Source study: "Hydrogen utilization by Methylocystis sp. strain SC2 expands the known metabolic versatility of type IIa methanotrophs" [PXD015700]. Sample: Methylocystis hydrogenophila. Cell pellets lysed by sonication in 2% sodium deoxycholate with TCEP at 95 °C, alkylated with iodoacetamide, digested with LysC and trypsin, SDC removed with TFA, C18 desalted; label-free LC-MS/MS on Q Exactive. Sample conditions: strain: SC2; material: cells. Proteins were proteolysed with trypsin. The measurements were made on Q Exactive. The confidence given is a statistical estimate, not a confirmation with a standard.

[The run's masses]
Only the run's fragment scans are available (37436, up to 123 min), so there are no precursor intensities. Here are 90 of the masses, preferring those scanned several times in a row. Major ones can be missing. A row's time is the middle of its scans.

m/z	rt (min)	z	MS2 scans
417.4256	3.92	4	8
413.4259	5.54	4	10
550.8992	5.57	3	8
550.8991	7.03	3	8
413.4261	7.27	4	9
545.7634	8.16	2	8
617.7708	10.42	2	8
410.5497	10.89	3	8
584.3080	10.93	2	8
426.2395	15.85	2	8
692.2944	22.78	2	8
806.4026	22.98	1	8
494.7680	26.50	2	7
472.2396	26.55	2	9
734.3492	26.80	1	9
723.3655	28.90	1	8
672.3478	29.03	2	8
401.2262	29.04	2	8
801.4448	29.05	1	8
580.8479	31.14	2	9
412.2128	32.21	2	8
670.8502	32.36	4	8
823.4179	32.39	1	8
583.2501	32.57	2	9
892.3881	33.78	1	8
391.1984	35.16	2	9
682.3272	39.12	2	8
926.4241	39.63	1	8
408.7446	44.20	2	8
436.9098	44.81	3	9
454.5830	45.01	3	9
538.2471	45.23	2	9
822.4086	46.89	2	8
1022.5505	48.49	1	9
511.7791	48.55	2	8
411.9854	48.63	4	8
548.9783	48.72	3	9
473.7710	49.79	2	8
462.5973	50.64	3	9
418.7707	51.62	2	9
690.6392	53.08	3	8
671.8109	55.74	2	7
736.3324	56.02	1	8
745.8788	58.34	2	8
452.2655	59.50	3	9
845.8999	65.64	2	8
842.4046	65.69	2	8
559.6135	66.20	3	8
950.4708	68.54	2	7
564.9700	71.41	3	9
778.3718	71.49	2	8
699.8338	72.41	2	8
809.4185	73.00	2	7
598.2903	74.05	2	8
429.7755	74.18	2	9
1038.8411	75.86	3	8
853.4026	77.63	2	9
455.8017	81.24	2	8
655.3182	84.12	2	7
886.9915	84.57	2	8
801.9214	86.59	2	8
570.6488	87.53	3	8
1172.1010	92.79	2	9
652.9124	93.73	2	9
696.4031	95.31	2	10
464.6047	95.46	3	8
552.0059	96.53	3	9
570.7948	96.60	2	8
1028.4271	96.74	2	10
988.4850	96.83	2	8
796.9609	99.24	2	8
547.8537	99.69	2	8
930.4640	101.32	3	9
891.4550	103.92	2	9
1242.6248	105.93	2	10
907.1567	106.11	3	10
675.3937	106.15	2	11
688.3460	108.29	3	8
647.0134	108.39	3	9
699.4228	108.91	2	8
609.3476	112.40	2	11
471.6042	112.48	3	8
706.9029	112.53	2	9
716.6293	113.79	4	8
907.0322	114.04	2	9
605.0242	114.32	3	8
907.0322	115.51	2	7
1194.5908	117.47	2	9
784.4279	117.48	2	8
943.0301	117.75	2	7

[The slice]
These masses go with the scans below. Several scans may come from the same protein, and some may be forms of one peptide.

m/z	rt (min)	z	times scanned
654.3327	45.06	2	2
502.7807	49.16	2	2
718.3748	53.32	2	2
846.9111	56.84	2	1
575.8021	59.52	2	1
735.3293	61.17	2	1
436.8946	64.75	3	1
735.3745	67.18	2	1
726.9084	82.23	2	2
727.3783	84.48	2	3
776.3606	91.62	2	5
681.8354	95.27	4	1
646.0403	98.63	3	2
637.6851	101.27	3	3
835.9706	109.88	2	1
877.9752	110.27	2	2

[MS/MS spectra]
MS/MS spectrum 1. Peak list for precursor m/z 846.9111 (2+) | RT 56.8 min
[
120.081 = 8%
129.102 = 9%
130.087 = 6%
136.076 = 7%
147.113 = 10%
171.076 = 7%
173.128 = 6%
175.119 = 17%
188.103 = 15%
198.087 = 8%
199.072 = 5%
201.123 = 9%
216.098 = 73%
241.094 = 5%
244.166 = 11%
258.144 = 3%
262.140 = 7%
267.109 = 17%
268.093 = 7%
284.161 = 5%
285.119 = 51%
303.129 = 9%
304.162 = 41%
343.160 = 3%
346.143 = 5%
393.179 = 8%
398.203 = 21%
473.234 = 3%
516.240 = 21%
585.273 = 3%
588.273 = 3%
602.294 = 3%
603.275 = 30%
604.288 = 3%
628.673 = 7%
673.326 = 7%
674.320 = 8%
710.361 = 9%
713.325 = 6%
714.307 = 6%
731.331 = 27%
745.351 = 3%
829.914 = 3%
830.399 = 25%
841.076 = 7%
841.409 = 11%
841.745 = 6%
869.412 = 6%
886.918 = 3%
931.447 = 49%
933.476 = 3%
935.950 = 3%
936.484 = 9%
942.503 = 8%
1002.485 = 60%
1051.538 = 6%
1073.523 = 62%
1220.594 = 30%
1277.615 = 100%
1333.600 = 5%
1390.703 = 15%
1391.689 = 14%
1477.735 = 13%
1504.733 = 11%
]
Peaks accounted for: y1 +R at 175.119 | y2 +E at 304.162 | y4 +PD at 516.240 | y5 +S at 603.275 | y6 +Q at 731.331 | y7 +V at 830.399 | y8 +T at 931.447 | y9 +A at 1002.485 | y10 +A at 1073.523 | y11 +F at 1220.594 | y12 +G at 1277.615 | y13 +I at 1390.703 | y14 +S at 1477.735 | b2 +NT at 216.098 | b3 +S at 303.129 | b5 +IG at 473.234 | y6-18 at 713.325 | y6-17 at 714.307 | b2-18 at 198.087 | b2-17 at 199.072 | b3-18 at 285.119 | b4-18 at 398.203 | b6-18 at 602.294 | b7-18 at 673.326 | b7-17 at 674.320 | b8-17 at 745.351 | a2 at 188.103 | int(SI-28) at 173.128 | int(SI) at 201.123 | int(SIG) at 258.144 | immonium F at 120.081
Candidate sequences:
- NTSIGFAATVQSPDER	0.99

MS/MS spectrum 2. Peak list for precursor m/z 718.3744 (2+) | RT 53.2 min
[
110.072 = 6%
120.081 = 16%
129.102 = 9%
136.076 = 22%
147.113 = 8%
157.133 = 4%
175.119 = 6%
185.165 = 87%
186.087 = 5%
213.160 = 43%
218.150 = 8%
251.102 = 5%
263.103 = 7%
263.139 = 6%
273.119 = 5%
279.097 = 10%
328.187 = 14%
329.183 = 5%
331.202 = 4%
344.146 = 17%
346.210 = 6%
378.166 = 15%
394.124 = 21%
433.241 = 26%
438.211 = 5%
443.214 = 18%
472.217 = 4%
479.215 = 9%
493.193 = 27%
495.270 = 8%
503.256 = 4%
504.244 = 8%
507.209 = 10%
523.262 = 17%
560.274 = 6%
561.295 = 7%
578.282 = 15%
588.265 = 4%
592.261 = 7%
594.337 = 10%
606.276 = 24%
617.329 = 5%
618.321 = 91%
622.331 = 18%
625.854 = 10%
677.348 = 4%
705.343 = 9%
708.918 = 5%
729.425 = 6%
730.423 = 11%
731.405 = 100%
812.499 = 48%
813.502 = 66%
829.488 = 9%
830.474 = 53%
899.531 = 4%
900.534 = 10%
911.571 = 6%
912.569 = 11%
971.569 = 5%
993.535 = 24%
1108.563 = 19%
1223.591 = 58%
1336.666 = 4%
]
Peaks accounted for: y1 +K at 147.113 | y2 +A at 218.150 | y3 +Q at 346.210 | y4 +S at 433.241 | y5 +Q at 561.295 | y6 +G at 618.321 | y7 +I at 731.405 | y8 +V at 830.474 | y9 +Y at 993.535 | y10 +D at 1108.563 | y11 +D at 1223.591 | y12 +L at 1336.666 | b2 +VL at 213.160 | b3 +D at 328.187 | b4 +D at 443.214 | b5 +Y at 606.276 | b6 +V at 705.343 | y1-18 at 129.102 | y3-17 at 329.183 | b5-18 at 588.265 | a2 at 185.165 | a5 at 578.282 | a6 at 677.348 | int(GQ) at 186.087 | int(DY-28) at 251.102 | int(YV) at 263.139 | int(GQS) at 273.119 | int(DY) at 279.097 | int(LDD) at 344.146 | int(DYV) at 378.166 | int(DDY) at 394.124 | int(DDYV) at 493.193 | int(LDDY) at 507.209 | immonium Y at 136.076
Candidate sequences:
- VLDDYVIGQSQAK	0.99

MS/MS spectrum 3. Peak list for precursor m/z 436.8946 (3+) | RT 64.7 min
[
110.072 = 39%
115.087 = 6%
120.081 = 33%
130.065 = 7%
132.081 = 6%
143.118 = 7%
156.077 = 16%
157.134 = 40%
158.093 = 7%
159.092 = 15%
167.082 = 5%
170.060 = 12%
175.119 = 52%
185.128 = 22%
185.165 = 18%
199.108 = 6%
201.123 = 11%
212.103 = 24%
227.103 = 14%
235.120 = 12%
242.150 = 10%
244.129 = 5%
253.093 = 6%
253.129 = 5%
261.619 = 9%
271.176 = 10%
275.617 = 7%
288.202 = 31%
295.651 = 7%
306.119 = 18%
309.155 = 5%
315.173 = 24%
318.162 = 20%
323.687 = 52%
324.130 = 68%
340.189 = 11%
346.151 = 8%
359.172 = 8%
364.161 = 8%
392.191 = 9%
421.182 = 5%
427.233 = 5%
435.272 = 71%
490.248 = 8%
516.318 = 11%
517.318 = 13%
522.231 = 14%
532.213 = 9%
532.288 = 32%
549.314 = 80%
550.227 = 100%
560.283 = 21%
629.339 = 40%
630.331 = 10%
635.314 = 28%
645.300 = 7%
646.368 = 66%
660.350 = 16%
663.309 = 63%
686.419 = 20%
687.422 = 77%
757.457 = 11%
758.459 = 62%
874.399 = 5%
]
Peaks accounted for: y1 +R at 175.119 | y2 +I at 288.202 | y3 +F at 435.272 | y4 +N at 549.314 | y5 +P at 646.368 | y5^2 at 323.687 | b3 +ADH at 324.130 | b4 +P at 421.182 | b5 +E at 550.227 | b5^2 at 275.617 | b6 +L at 663.309 | b8 +PN at 874.399 | y1-17 at 158.093 | y2-17 at 271.176 | y4-17 at 532.288 | y5-17 at 629.339 | y5-17^2 at 315.173 | b3-18 at 306.119 | b5-18 at 532.213 | b6-18 at 645.300 | a5 at 522.231 | a6 at 635.314 | int(PE-28) at 199.108 | int(PN) at 212.103 | int(PE) at 227.103 | int(HP) at 235.120 | int(DH) at 253.093 | int(PEL) at 340.189 | int(HPE-18) at 346.151 | int(PNF) at 359.172 | int(HPE) at 364.161 | immonium H at 110.072 | immonium F at 120.081
Candidate sequences:
- ADHPELPNFIR	0.99

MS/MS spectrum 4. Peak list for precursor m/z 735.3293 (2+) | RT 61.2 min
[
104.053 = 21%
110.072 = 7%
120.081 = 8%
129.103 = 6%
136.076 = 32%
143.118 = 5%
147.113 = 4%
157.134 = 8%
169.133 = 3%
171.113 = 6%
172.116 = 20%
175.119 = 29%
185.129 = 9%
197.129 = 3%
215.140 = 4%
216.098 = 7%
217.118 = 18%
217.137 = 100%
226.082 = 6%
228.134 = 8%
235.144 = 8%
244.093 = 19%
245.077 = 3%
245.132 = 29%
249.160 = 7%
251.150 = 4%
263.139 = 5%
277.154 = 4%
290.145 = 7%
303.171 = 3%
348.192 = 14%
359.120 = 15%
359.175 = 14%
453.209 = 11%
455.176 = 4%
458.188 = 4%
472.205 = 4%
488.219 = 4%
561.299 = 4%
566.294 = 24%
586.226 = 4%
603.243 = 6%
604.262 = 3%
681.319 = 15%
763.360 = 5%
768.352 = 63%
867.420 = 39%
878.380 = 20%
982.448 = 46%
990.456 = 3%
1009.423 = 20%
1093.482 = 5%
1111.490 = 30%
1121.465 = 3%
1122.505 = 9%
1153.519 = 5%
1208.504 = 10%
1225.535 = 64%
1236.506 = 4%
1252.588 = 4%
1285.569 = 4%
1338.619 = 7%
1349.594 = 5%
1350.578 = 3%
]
Peaks accounted for: y1 +R at 175.119 | y2 +D at 290.145 | y3 +Y at 453.209 | y4 +L at 566.294 | y5 +D at 681.319 | y6 +S at 768.352 | y7 +V at 867.420 | y8 +D at 982.448 | y9 +E at 1111.490 | y10 +N at 1225.535 | y11 +L at 1338.619 | b2 +ML at 245.132 | b3 +N at 359.175 | b4 +E at 488.219 | b5 +D at 603.243 | y9-18 at 1093.482 | y10-17 at 1208.504 | y10-18^2 at 604.262 | a2 at 217.137 | int(NE-28) at 216.098 | int(NE-18) at 226.082 | int(LN) at 228.134 | int(NE) at 244.093 | int(ED) at 245.077 | int(LY-28) at 249.160 | int(LY) at 277.154 | int(NED) at 359.120 | int(NEDV) at 458.188 | int(LNED) at 472.205 | immonium M at 104.053 | immonium Y at 136.076
Candidate sequences:
- MLNEDVSDLYDR	0.99

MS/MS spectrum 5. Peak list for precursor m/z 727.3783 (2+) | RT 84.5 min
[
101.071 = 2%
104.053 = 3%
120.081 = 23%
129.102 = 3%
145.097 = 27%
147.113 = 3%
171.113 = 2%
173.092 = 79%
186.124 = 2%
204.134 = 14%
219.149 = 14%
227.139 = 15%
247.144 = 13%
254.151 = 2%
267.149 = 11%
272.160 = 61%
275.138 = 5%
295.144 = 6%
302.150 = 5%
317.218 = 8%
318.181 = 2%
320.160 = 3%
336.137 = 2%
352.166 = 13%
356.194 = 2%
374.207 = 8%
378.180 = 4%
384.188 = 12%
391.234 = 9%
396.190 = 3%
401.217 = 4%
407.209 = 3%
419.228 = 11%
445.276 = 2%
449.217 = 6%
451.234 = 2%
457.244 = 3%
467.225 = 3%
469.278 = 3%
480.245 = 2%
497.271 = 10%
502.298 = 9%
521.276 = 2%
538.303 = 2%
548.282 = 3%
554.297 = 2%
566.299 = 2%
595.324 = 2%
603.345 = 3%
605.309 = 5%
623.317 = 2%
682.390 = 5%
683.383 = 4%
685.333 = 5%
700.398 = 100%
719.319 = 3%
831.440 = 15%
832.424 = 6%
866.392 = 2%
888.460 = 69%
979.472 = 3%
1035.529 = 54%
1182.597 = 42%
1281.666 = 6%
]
Peaks accounted for: y1 +K at 147.113 | y2 +G at 204.134 | y3 +I at 317.218 | y4 +Q at 445.276 | y5 +G at 502.298 | y6 +T at 603.345 | y7 +P at 700.398 | y8 +M at 831.440 | y9 +G at 888.460 | y10 +F at 1035.529 | y11 +F at 1182.597 | y12 +V at 1281.666 | b2 +TA at 173.092 | b3 +V at 272.160 | b4 +F at 419.228 | b5 +F at 566.299 | b6 +G at 623.317 | y1-18 at 129.102 | y2-18 at 186.124 | y7-18 at 682.390 | b3-18 at 254.151 | b4-18 at 401.217 | b5-18 at 548.282 | b6-18 at 605.309 | a2 at 145.097 | a4 at 391.234 | a5 at 538.303 | a6 at 595.324 | int(AV) at 171.113 | int(VF-28) at 219.149 | int(VF) at 247.144 | int(FF-28) at 267.149 | int(FF) at 295.144 | int(AVF) at 318.181 | int(FGM) at 336.137 | int(FFG) at 352.166 | int(GQIG) at 356.194 | int(PTGQ) at 384.188 | int(VFFG) at 451.234 | int(PTGQI) at 497.271 | int(PTGQIG) at 554.297 | immonium Q at 101.071 | immonium M at 104.053 | immonium F at 120.081
Candidate sequences:
- TAVFFGMPTGQIGK	0.99

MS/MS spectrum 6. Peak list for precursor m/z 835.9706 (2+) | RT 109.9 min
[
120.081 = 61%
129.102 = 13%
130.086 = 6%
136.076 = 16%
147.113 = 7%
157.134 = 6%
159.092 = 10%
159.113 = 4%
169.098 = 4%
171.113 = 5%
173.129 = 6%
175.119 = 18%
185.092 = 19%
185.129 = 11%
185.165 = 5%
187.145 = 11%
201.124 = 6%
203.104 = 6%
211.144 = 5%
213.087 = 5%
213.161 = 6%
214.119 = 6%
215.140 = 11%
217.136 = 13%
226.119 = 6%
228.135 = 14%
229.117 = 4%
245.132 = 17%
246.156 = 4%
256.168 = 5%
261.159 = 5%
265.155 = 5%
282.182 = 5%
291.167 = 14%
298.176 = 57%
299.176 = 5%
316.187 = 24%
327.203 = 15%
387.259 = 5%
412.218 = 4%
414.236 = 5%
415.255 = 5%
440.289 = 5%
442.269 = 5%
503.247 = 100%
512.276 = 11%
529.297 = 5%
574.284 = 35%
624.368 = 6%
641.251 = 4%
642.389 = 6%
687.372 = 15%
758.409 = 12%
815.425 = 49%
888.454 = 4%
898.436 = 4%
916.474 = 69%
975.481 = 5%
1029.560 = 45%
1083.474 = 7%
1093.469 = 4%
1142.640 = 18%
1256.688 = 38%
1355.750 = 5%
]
Peaks accounted for: y1 +K at 147.113 | y3 +SG at 291.167 | y5 +PD at 503.247 | y6 +A at 574.284 | y7 +L at 687.372 | y8 +A at 758.409 | y9 +G at 815.425 | y10 +T at 916.474 | y11 +L at 1029.560 | y12 +L at 1142.640 | y13 +N at 1256.688 | y14 +V at 1355.750 | b2 +TT at 203.104 | b3 +L at 316.187 | b4 +V at 415.255 | b5 +N at 529.297 | b6 +L at 642.389 | y1-18 at 129.102 | y1-17 at 130.086 | b2-18 at 185.092 | b3-18 at 298.176 | b5-17 at 512.276 | b6-18 at 624.368 | a4 at 387.259 | int(AL-28) at 157.134 | int(AP) at 169.098 | int(AL) at 185.129 | int(LV-28) at 185.165 | int(TL-28) at 187.145 | int(PD) at 213.087 | int(LV) at 213.161 | int(VN) at 214.119 | int(TL) at 215.140 | int(NL) at 228.135 | int(ALA) at 256.168 | int(LAP) at 282.182 | int(LVN) at 327.203 | int(LVNL) at 440.289 | int(NLLT) at 442.269
Candidate sequences:
- TTLVNLLTGALAPDSGK	0.99

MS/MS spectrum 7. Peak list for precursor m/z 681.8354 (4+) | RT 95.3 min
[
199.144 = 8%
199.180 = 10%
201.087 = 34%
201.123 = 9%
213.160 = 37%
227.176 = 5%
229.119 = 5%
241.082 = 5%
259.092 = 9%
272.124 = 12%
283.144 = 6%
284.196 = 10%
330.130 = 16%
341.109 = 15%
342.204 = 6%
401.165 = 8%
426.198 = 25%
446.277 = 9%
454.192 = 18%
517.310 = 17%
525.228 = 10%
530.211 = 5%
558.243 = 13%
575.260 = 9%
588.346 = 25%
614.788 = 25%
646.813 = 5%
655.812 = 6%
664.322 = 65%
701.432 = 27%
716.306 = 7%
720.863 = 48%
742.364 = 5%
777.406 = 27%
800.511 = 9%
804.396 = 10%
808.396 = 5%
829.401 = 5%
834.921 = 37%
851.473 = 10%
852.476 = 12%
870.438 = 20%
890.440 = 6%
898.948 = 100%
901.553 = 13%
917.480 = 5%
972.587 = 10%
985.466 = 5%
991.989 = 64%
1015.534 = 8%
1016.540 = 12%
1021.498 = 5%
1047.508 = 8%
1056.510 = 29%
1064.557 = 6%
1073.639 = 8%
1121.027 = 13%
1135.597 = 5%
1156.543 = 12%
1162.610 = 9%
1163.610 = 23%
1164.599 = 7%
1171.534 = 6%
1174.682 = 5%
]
Peaks accounted for: -
Candidate sequences: no reliable match

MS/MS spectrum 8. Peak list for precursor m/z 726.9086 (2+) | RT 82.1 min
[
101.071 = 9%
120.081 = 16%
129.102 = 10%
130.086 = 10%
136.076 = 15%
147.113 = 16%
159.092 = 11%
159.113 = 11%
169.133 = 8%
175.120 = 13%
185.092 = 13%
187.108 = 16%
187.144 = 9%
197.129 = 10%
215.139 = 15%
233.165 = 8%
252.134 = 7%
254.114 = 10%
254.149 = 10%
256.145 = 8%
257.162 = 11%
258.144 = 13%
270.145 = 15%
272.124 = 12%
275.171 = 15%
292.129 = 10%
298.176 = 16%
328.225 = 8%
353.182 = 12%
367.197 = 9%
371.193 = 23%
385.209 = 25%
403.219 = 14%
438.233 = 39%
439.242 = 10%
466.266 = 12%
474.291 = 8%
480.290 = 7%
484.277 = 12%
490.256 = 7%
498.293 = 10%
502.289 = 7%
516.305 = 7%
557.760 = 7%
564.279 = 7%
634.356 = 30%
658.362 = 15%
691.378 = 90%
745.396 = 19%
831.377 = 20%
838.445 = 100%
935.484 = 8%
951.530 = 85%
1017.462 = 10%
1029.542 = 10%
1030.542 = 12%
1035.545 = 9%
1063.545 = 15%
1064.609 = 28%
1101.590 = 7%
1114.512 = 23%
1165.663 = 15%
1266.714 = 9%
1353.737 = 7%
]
Peaks accounted for: y1 +K at 147.113 | y2 +Q at 275.171 | y3 +Y at 438.233 | y5 +PV at 634.356 | y6 +G at 691.378 | y7 +F at 838.445 | y8 +L at 951.530 | y9 +L at 1064.609 | y10 +T at 1165.663 | y11 +T at 1266.714 | y12 +S at 1353.737 | b2 +VS at 187.108 | b5 +TTL at 502.289 | y1-18 at 129.102 | y1-17 at 130.086 | y2-18 at 257.162 | y2-17 at 258.144 | b3-18 at 270.145 | b4-18 at 371.193 | b5-18 at 484.277 | a2 at 159.113 | a5 at 474.291 | int(PV-28) at 169.133 | int(TL-28) at 187.144 | int(PV) at 197.129 | int(TL) at 215.139 | int(GPV) at 254.149 | int(YQ) at 292.129 | int(TLL) at 328.225 | int(STTL) at 403.219 | immonium Q at 101.071 | immonium F at 120.081 | immonium Y at 136.076
Candidate sequences:
- VSTTLLFGPVYQK	0.99

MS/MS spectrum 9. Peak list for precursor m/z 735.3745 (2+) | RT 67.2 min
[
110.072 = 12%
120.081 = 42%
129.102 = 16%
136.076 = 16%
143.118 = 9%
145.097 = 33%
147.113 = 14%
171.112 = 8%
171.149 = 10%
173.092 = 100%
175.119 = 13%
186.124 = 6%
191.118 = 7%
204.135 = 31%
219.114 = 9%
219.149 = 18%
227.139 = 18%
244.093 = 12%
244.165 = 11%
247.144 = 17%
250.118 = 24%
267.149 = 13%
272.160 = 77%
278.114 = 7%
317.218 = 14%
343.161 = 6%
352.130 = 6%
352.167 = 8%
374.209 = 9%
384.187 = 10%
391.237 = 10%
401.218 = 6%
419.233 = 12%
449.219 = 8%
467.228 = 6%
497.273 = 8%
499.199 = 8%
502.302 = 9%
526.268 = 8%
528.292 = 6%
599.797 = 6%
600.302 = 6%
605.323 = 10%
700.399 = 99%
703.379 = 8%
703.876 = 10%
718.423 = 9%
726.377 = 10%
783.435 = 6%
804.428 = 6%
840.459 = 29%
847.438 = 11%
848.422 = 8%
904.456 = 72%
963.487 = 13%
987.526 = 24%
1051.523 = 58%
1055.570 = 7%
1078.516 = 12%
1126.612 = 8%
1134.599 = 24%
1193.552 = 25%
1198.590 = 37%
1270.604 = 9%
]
Compared with scan 5, this peptide measures about 15.99 Da heavier. The peaks in common include that scan's b2, b3, b4, y1, y2, y3, y5 and y7. Shifted by that mass: that scan's y8 to 847.438, y9 to 904.456, y10 to 1051.523, y11 to 1198.590.
Peaks accounted for: y1 +K at 147.113 | y2 +G at 204.135 | y3 +I at 317.218 | y5 +GQ at 502.302 | y7 +PT at 700.399 | y8 +M(ox) at 847.438 | y9 +G at 904.456 | y10 +F at 1051.523 | y10^2 at 526.268 | y11 +F at 1198.590 | y11^2 at 599.797 | b2 +TA at 173.092 | b3 +V at 272.160 | b4 +F at 419.233 | y1-18 at 129.102 | y2-18 at 186.124 | y8-64 at 783.435 | y9-64 at 840.459 | y10-64 at 987.526 | y11-64 at 1134.599 | b4-18 at 401.218 | a2 at 145.097 | a3 at 244.165 | a4 at 391.237 | parent-64^2 at 703.379 | parent-18^2 at 726.377 | int(AV-28) at 143.118 | int(AV) at 171.112 | int(VF-28) at 219.149 | int(VF) at 247.144 | int(FGM(ox)) at 352.130 | int(FFG) at 352.167 | int(PTGQ) at 384.187 | int(PTGQI) at 497.273 | int(FFGM(ox)) at 499.199 | immonium F at 120.081 | y11^2 13C at 600.302 | parent-64^2 13C at 703.876
Candidate sequences:
- TAVFFGM(ox)PTGQIGK	0.99

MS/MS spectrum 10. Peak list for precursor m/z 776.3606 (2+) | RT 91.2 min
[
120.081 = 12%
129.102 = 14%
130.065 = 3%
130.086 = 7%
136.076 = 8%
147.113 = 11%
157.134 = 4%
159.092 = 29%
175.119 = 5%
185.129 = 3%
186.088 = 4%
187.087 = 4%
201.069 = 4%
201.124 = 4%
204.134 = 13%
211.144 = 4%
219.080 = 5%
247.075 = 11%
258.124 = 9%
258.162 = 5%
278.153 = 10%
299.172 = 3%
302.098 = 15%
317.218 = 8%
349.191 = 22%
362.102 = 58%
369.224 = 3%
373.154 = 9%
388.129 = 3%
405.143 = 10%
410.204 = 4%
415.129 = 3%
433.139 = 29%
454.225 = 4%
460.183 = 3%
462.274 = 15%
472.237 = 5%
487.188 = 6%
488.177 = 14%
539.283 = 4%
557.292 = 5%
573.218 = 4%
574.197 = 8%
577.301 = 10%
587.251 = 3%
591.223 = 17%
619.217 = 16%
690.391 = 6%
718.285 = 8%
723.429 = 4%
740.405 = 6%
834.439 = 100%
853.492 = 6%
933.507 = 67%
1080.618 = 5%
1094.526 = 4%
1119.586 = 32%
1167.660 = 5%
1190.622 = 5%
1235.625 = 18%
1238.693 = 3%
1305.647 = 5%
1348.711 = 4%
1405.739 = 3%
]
Peaks accounted for: y1 +K at 147.113 | y2 +M at 278.153 | y3 +A at 349.191 | y4 +I at 462.274 | y5 +D at 577.301 | y6 +I at 690.391 | y8 +GS at 834.439 | y9 +V at 933.507 | y10 +W at 1119.586 | y11 +A at 1190.622 | y12 +D at 1305.647 | b2 +MD at 247.075 | b3 +D at 362.102 | b4 +A at 433.139 | b5 +W at 619.217 | b6 +V at 718.285 | y1-18 at 129.102 | y1-17 at 130.086 | b4-18 at 415.129 | a2 at 219.080 | a4 at 405.143 | a5 at 591.223 | int(IA-28) at 157.134 | int(IA) at 185.129 | int(SI) at 201.124 | int(AW) at 258.124 | int(DDA) at 302.098 | int(DDAW) at 488.177 | immonium W at 159.092
Candidate sequences:
- MDDAWVGSIDIAMK	0.99

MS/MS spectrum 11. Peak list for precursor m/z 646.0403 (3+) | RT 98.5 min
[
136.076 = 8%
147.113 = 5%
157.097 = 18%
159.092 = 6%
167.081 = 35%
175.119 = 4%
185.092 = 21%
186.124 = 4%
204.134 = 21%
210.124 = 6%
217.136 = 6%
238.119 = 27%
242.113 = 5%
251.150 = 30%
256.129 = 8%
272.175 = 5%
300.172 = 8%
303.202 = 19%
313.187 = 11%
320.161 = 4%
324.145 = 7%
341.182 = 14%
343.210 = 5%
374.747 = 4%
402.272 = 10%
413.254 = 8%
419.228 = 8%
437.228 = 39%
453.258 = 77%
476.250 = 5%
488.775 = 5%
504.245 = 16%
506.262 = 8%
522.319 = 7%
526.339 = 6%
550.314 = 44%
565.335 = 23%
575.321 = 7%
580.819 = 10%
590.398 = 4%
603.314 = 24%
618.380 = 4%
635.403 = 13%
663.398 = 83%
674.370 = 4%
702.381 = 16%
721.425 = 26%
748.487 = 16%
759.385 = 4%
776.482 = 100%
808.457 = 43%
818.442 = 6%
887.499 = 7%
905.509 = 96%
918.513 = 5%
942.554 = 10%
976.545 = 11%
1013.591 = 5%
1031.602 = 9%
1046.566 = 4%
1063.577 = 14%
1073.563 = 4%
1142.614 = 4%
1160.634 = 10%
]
Peaks accounted for: -
Candidate sequences: unassigned

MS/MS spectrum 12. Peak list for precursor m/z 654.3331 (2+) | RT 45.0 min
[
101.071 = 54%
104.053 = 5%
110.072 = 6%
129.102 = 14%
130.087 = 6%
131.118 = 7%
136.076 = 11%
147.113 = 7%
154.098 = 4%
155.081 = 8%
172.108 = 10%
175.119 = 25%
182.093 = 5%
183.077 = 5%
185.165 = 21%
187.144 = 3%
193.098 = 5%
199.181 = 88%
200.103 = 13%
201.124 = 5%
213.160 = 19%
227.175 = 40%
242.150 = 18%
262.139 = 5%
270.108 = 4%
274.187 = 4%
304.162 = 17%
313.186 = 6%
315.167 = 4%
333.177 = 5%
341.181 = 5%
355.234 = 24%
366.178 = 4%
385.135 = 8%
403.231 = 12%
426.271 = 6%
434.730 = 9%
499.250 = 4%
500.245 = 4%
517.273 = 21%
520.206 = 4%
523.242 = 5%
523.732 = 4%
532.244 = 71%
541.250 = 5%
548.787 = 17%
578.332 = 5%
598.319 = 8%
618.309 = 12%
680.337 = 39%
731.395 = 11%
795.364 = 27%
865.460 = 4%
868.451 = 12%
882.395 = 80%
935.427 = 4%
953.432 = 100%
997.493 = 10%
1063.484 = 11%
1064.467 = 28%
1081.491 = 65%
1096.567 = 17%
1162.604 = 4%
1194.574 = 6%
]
Peaks accounted for: y1 +R at 175.119 | y2 +E at 304.162 | y3 +V at 403.231 | y4 +N at 517.273 | y5 +Y at 680.337 | y6 +D at 795.364 | y7 +S at 882.395 | y8 +A at 953.432 | y9 +Q at 1081.491 | y9^2 at 541.250 | y10 +L at 1194.574 | b2 +LL at 227.175 | b3 +Q at 355.234 | b4 +A at 426.271 | y4-17 at 500.245 | y8-18 at 935.427 | y9-18 at 1063.484 | y9-17 at 1064.467 | y9-18^2 at 532.244 | a2 at 199.181 | int(QA-28) at 172.108 | int(QA) at 200.103 | int(LQ) at 242.150 | int(LQA) at 313.186 | immonium Q at 101.071 | immonium Y at 136.076
Candidate sequences:
- LLQASDYNVER	0.99
Looks chimeric with: IVVEHLGVEADK (2+), giving y1 at 147.113 | b2 at 213.160 | y2 at 262.139 | y3 at 333.177 | b5 at 578.332 | y6 at 618.309 | y7 at 731.395 | y8 at 868.451 | y9 at 997.493 | y10 at 1096.567 | b11 at 1162.604

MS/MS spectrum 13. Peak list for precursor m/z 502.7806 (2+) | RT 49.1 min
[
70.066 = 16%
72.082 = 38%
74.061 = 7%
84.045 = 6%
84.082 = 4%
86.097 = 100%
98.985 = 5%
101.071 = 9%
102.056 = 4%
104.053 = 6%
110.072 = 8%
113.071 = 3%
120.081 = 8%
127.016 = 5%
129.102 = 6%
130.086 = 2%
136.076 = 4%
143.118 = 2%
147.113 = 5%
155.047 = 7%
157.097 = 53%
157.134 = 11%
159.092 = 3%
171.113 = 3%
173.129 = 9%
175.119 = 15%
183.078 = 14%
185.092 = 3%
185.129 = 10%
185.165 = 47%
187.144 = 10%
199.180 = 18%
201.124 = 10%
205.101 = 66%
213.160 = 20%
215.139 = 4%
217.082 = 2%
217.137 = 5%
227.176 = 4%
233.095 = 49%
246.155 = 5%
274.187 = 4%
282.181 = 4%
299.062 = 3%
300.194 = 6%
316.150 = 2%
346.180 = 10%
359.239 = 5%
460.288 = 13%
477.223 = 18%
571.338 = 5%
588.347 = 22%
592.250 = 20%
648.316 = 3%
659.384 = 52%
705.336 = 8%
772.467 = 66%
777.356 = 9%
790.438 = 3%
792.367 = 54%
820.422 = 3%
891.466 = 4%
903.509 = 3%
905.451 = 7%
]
Peaks accounted for: y1 +R at 175.119 | y2 +A at 246.155 | y3 +L at 359.239 | y4 +T at 460.288 | y5 +Q at 588.347 | y6 +A at 659.384 | y7 +L at 772.467 | y8 +M at 903.509 | b2 +TM at 233.095 | b3 +L at 346.180 | a1 at 74.061 | a2 at 205.101 | int(LA-28) at 157.134 | int(LA) at 185.129 | int(TL-28) at 187.144 | int(TL) at 215.139 | immonium Q-17 at 84.045 | immonium L/I at 86.097 | immonium Q at 101.071 | immonium M at 104.053
Candidate sequences:
- TMLAQTLAR	0.99

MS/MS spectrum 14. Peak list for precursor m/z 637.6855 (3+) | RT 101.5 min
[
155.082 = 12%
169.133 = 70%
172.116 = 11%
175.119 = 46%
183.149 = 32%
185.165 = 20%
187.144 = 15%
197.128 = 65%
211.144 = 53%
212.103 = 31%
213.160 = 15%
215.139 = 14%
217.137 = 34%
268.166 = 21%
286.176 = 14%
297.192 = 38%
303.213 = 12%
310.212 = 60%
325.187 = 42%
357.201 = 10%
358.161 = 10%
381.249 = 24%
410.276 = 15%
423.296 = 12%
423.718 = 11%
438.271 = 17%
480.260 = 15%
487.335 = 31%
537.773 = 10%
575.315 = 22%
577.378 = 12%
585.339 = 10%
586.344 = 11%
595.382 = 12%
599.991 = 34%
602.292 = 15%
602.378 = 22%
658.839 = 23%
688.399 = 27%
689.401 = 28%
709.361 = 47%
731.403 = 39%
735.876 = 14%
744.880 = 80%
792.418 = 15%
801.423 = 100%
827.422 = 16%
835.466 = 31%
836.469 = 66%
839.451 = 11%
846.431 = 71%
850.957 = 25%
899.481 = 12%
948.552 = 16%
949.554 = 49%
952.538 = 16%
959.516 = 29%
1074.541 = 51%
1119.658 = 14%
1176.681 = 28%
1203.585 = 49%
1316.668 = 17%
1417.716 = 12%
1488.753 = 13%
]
Peaks accounted for: y1 +R at 175.119 | y2 +K at 303.213 | y4 +AL at 487.335 | y6 +ED at 731.403 | y7 +D at 846.431 | y7^2 at 423.718 | y8 +L at 959.516 | y8^2 at 480.260 | y9 +D at 1074.541 | y9^2 at 537.773 | y10 +E at 1203.585 | y10^2 at 602.292 | y11 +L at 1316.668 | y11^2 at 658.839 | y12 +T at 1417.716 | y12^2 at 709.361 | y13 +A at 1488.753 | y13^2 at 744.880 | y14^2 +I at 801.423 | y15^2 +V at 850.957 | y16^2 +P at 899.481 | y16^3 at 599.991 | b2 +LP at 211.144 | b3 +V at 310.212 | b4 +I at 423.296 | b6 +AT at 595.382 | b9 +LED at 952.538 | y5-17 at 585.339 | y6-18^2 at 357.201 | y13-18^2 at 735.876 | y14-18^2 at 792.418 | a2 at 183.149 | int(PV-28) at 169.133 | int(VI-28) at 185.165 | int(TL-28) at 187.144 | int(PV) at 197.128 | int(VI) at 213.160 | int(TL) at 215.139 | int(IAT-18) at 268.166 | int(IAT) at 286.176 | int(LED) at 358.161 | int(PVIA) at 381.249
Candidate sequences:
- LPVIATLEDLDEDALKR	0.99

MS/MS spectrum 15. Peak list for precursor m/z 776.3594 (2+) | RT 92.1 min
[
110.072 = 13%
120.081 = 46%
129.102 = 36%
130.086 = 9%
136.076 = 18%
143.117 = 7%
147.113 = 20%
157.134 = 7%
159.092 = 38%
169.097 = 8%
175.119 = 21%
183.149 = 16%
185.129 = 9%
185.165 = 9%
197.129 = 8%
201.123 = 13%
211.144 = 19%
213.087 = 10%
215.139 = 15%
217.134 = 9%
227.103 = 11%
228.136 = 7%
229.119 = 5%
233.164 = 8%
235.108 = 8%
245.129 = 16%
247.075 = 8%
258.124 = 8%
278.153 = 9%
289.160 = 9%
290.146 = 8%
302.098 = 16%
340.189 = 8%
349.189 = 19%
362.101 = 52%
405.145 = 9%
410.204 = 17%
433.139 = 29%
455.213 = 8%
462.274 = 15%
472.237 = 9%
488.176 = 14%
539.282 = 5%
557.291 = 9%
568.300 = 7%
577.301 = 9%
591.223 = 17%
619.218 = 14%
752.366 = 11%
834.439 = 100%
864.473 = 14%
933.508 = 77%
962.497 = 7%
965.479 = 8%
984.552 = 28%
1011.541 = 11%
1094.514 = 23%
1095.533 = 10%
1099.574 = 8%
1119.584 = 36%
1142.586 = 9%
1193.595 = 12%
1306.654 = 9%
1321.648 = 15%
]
The same precursor as scan 10. Recurring here: that scan's y1, y2, y3, y4, y5, y8, y9 and y10.
Peaks accounted for: y1 +K at 147.113 | y2 +M at 278.153 | y3 +A at 349.189 | y4 +I at 462.274 | y5 +D at 577.301 | y8 +GSI at 834.439 | y9 +V at 933.508 | y10 +W at 1119.584 | b2 +MD at 247.075 | b3 +D at 362.101 | b4 +A at 433.139 | b5 +W at 619.218 | y1-18 at 129.102 | y1-17 at 130.086 | a4 at 405.145 | a5 at 591.223 | int(IA-28) at 157.134 | int(IA) at 185.129 | int(SI) at 201.123 | int(ID) at 229.119 | int(AW) at 258.124 | int(DDA) at 302.098 | int(DDAW) at 488.176 | immonium W at 159.092
Candidate sequences:
- MDDAWVGSIDIAMK	0.99

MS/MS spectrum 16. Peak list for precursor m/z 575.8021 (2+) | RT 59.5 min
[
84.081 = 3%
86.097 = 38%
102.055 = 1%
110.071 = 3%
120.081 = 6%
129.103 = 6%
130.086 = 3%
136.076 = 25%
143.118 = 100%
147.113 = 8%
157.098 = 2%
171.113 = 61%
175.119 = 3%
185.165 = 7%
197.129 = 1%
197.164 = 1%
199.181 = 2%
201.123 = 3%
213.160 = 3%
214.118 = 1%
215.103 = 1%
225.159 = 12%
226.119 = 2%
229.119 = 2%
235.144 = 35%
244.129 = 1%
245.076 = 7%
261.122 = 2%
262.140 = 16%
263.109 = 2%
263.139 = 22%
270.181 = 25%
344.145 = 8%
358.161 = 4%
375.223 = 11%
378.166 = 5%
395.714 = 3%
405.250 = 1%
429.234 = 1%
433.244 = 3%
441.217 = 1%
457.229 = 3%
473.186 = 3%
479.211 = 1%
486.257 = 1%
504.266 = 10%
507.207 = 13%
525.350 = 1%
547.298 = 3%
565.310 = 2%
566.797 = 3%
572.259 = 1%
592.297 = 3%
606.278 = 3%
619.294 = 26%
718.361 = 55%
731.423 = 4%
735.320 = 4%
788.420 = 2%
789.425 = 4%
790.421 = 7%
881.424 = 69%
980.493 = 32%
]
Peaks accounted for: y1 +K at 147.113 | y2 +D at 262.140 | y3 +I at 375.223 | y4 +E at 504.266 | y5 +D at 619.294 | y6 +V at 718.361 | y7 +Y at 881.424 | y7^2 at 441.217 | y8 +V at 980.493 | y9^2 +I at 547.298 | b2 +GI at 171.113 | b3 +V at 270.181 | b4 +Y at 433.244 | y1-18 at 129.103 | y1-17 at 130.086 | y2-18 at 244.129 | y4-18 at 486.257 | a2 at 143.118 | a4 at 405.250 | parent-18^2 at 566.797 | int(IV-28) at 185.165 | int(ID-28) at 201.123 | int(IV) at 213.160 | int(VD) at 215.103 | int(ID) at 229.119 | int(VY-28) at 235.144 | int(DE) at 245.076 | int(VY) at 263.139 | int(VDE) at 344.145 | int(DEI) at 358.161 | int(YVD) at 378.166 | int(VDEI) at 457.229 | int(DEID) at 473.186 | int(YVDE) at 507.207 | immonium K-17 at 84.081 | immonium L/I at 86.097 | immonium E at 102.055 | immonium Y at 136.076
Candidate sequences:
- GIVYVDEIDK	0.99

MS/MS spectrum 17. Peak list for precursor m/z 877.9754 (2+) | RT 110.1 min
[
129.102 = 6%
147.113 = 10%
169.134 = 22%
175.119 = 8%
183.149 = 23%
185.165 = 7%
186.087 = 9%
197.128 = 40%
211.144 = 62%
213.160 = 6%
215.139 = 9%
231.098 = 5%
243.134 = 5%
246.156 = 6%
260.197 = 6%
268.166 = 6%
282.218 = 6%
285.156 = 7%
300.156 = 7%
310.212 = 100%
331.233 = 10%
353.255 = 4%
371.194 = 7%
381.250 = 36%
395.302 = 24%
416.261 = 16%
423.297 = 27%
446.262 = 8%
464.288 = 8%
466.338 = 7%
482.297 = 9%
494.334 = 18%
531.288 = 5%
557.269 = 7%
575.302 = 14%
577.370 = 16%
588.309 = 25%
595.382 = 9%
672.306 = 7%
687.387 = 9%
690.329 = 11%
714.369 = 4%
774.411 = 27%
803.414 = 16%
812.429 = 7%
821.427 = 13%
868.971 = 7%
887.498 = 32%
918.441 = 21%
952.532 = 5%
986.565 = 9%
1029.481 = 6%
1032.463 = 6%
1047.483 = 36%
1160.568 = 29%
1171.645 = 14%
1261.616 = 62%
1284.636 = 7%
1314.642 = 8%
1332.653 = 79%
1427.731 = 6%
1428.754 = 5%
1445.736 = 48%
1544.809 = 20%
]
Compared with scan 14, the neutral mass is about 156.10 Da lighter. Shared peaks include that scan's b2, b3, b4, b6 and b9. Shifted by that mass: that scan's y2 to 147.113 (y1 here), y4 to 331.233 (y3 here), y6 to 575.302 (y5 here), y7 to 690.329 (y6 here), y8 to 803.414 (y7 here).
Peaks accounted for: y1 +K at 147.113 | y2 +L at 260.197 | y3 +A at 331.233 | y4 +D at 446.262 | y5 +E at 575.302 | y6 +D at 690.329 | y7 +L at 803.414 | y8 +D at 918.441 | y9 +E at 1047.483 | y10 +L at 1160.568 | y11 +T at 1261.616 | y12 +A at 1332.653 | y13 +I at 1445.736 | y14 +V at 1544.809 | y15^2 +P at 821.427 | b2 +LP at 211.144 | b3 +V at 310.212 | b4 +I at 423.297 | b5 +A at 494.334 | b6 +T at 595.382 | b9 +LED at 952.532 | y1-18 at 129.102 | y9-18 at 1029.481 | y12-18 at 1314.642 | y13-18 at 1427.731 | y13-18^2 at 714.369 | y15-18^2 at 812.429 | b6-18 at 577.370 | a2 at 183.149 | a3 at 282.218 | a4 at 395.302 | a5 at 466.338 | parent-18^2 at 868.971 | int(PV-28) at 169.134 | int(VI-28) at 185.165 | int(PV) at 197.128 | int(VI) at 213.160 | int(TL) at 215.139 | int(DAL) at 300.156 | int(PVIA) at 381.250 | int(PVIAT) at 482.297
Candidate sequences:
- LPVIATLEDLDEDALK	0.99
Looks chimeric with: EIANFGAEAEVTEVGQVLSVGDGIAR (3+), giving y1 at 175.119 | b2 at 243.134 | y2 at 246.156 | y4 at 416.261 | y5 at 531.288 | y6 at 588.309 | y8 at 774.411 | y9 at 887.498 | y10 at 986.565 | b10 at 1032.463 | y12 at 1171.645

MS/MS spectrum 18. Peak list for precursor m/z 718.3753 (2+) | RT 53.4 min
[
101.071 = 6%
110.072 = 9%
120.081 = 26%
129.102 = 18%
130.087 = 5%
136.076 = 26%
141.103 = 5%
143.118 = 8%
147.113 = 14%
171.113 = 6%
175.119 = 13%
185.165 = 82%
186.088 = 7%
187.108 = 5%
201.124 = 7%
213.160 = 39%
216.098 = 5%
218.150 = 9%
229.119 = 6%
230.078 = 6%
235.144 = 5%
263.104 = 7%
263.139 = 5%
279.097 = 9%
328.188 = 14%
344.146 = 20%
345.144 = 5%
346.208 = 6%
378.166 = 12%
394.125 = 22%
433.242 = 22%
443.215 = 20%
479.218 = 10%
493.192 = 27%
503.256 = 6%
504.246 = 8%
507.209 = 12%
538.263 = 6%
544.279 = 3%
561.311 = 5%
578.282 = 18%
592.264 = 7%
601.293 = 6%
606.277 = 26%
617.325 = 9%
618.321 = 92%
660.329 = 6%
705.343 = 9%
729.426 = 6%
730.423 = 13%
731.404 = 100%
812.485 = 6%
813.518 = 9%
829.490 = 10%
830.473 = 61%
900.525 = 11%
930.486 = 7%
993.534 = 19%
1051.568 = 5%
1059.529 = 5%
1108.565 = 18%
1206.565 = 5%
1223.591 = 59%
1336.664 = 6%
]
Same precursor as scan 2 and at about the same time. Shared peaks include that scan's y4, y6, y7, y8, y9, y10, y11 and y12.
Peaks accounted for: y1 +K at 147.113 | y2 +A at 218.150 | y3 +Q at 346.208 | y4 +S at 433.242 | y6 +GQ at 618.321 | y7 +I at 731.404 | y8 +V at 830.473 | y9 +Y at 993.534 | y10 +D at 1108.565 | y11 +D at 1223.591 | y12 +L at 1336.664 | b2 +VL at 213.160 | b3 +D at 328.188 | b4 +D at 443.215 | b5 +Y at 606.277 | b6 +V at 705.343 | y1-18 at 129.102 | y1-17 at 130.087 | y2-17 at 201.124 | y6-17 at 601.293 | y11-17 at 1206.565 | y12-17^2 at 660.329 | a2 at 185.165 | a5 at 578.282 | int(IG-28) at 143.118 | int(IG) at 171.113 | int(GQ) at 186.088 | int(QS) at 216.098 | int(LD) at 229.119 | int(YV-28) at 235.144 | int(YV) at 263.139 | int(DY) at 279.097 | int(LDD) at 344.146 | int(DYV) at 378.166 | int(DDY) at 394.125 | int(DDYV) at 493.192 | int(LDDY) at 507.209 | immonium Q at 101.071 | immonium Y at 136.076
Candidate sequences:
- VLDDYVIGQSQAK	0.99

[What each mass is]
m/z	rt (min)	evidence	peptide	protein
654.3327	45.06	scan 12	LLQASDYNVER	clpX
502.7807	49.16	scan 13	TMLAQTLAR	clpX
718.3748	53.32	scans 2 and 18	VLDDYVIGQSQAK	clpX
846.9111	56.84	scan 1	NTSIGFAATVQSPDER	clpX
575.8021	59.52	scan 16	GIVYVDEIDK	clpX
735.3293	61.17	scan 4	MLNEDVSDLYDR	L,D-transpeptidase (A0A3G8M4E2)
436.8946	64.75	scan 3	ADHPELPNFIR	L,D-transpeptidase (A0A3G8M4E2)
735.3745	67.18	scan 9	TAVFFGM(ox)PTGQIGK	Heme-binding protein (A0A3G8M790)
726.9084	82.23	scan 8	VSTTLLFGPVYQK	Universal stress protein (A0ABX6EDD0)
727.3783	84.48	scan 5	TAVFFGMPTGQIGK	Heme-binding protein (A0A3G8M790)
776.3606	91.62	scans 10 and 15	MDDAWVGSIDIAMK	Heme-binding protein (A0A3G8M790)
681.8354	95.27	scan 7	unknown	-
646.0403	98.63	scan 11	unknown	-
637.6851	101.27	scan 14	LPVIATLEDLDEDALKR	clpX
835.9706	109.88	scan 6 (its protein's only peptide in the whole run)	TTLVNLLTGALAPDSGK	ATP-binding cassette domain-containing protein (A0ABX6EIP7) (rests on one peptide)
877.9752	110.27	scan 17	LPVIATLEDLDEDALK	clpX

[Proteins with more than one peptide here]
- Scans 1, 2, 12, 13, 14, 16, 17 and 18: 7 peptides of ATP-dependent Clp protease ATP-binding subunit ClpX (clpX, A0A3G8M7D3, Methylocystis rosea). These scans cover residues 72-84, 125-133, 164-174, 178-187, 263-278 and 305-321 of its 421 residues.
- Scans 3 and 4: 2 peptides of L,D-transpeptidase (EHO51_07100, A0A3G8M4E2, Methylocystis rosea). These scans cover residues 88-98 and 142-153 of its 164 residues.
- Scans 5, 9, 10 and 15: 2 peptides of Heme-binding protein (EHO51_14035, A0A3G8M790, Methylocystis rosea). These scans cover residues 43-56 and 60-73 of its 144 residues.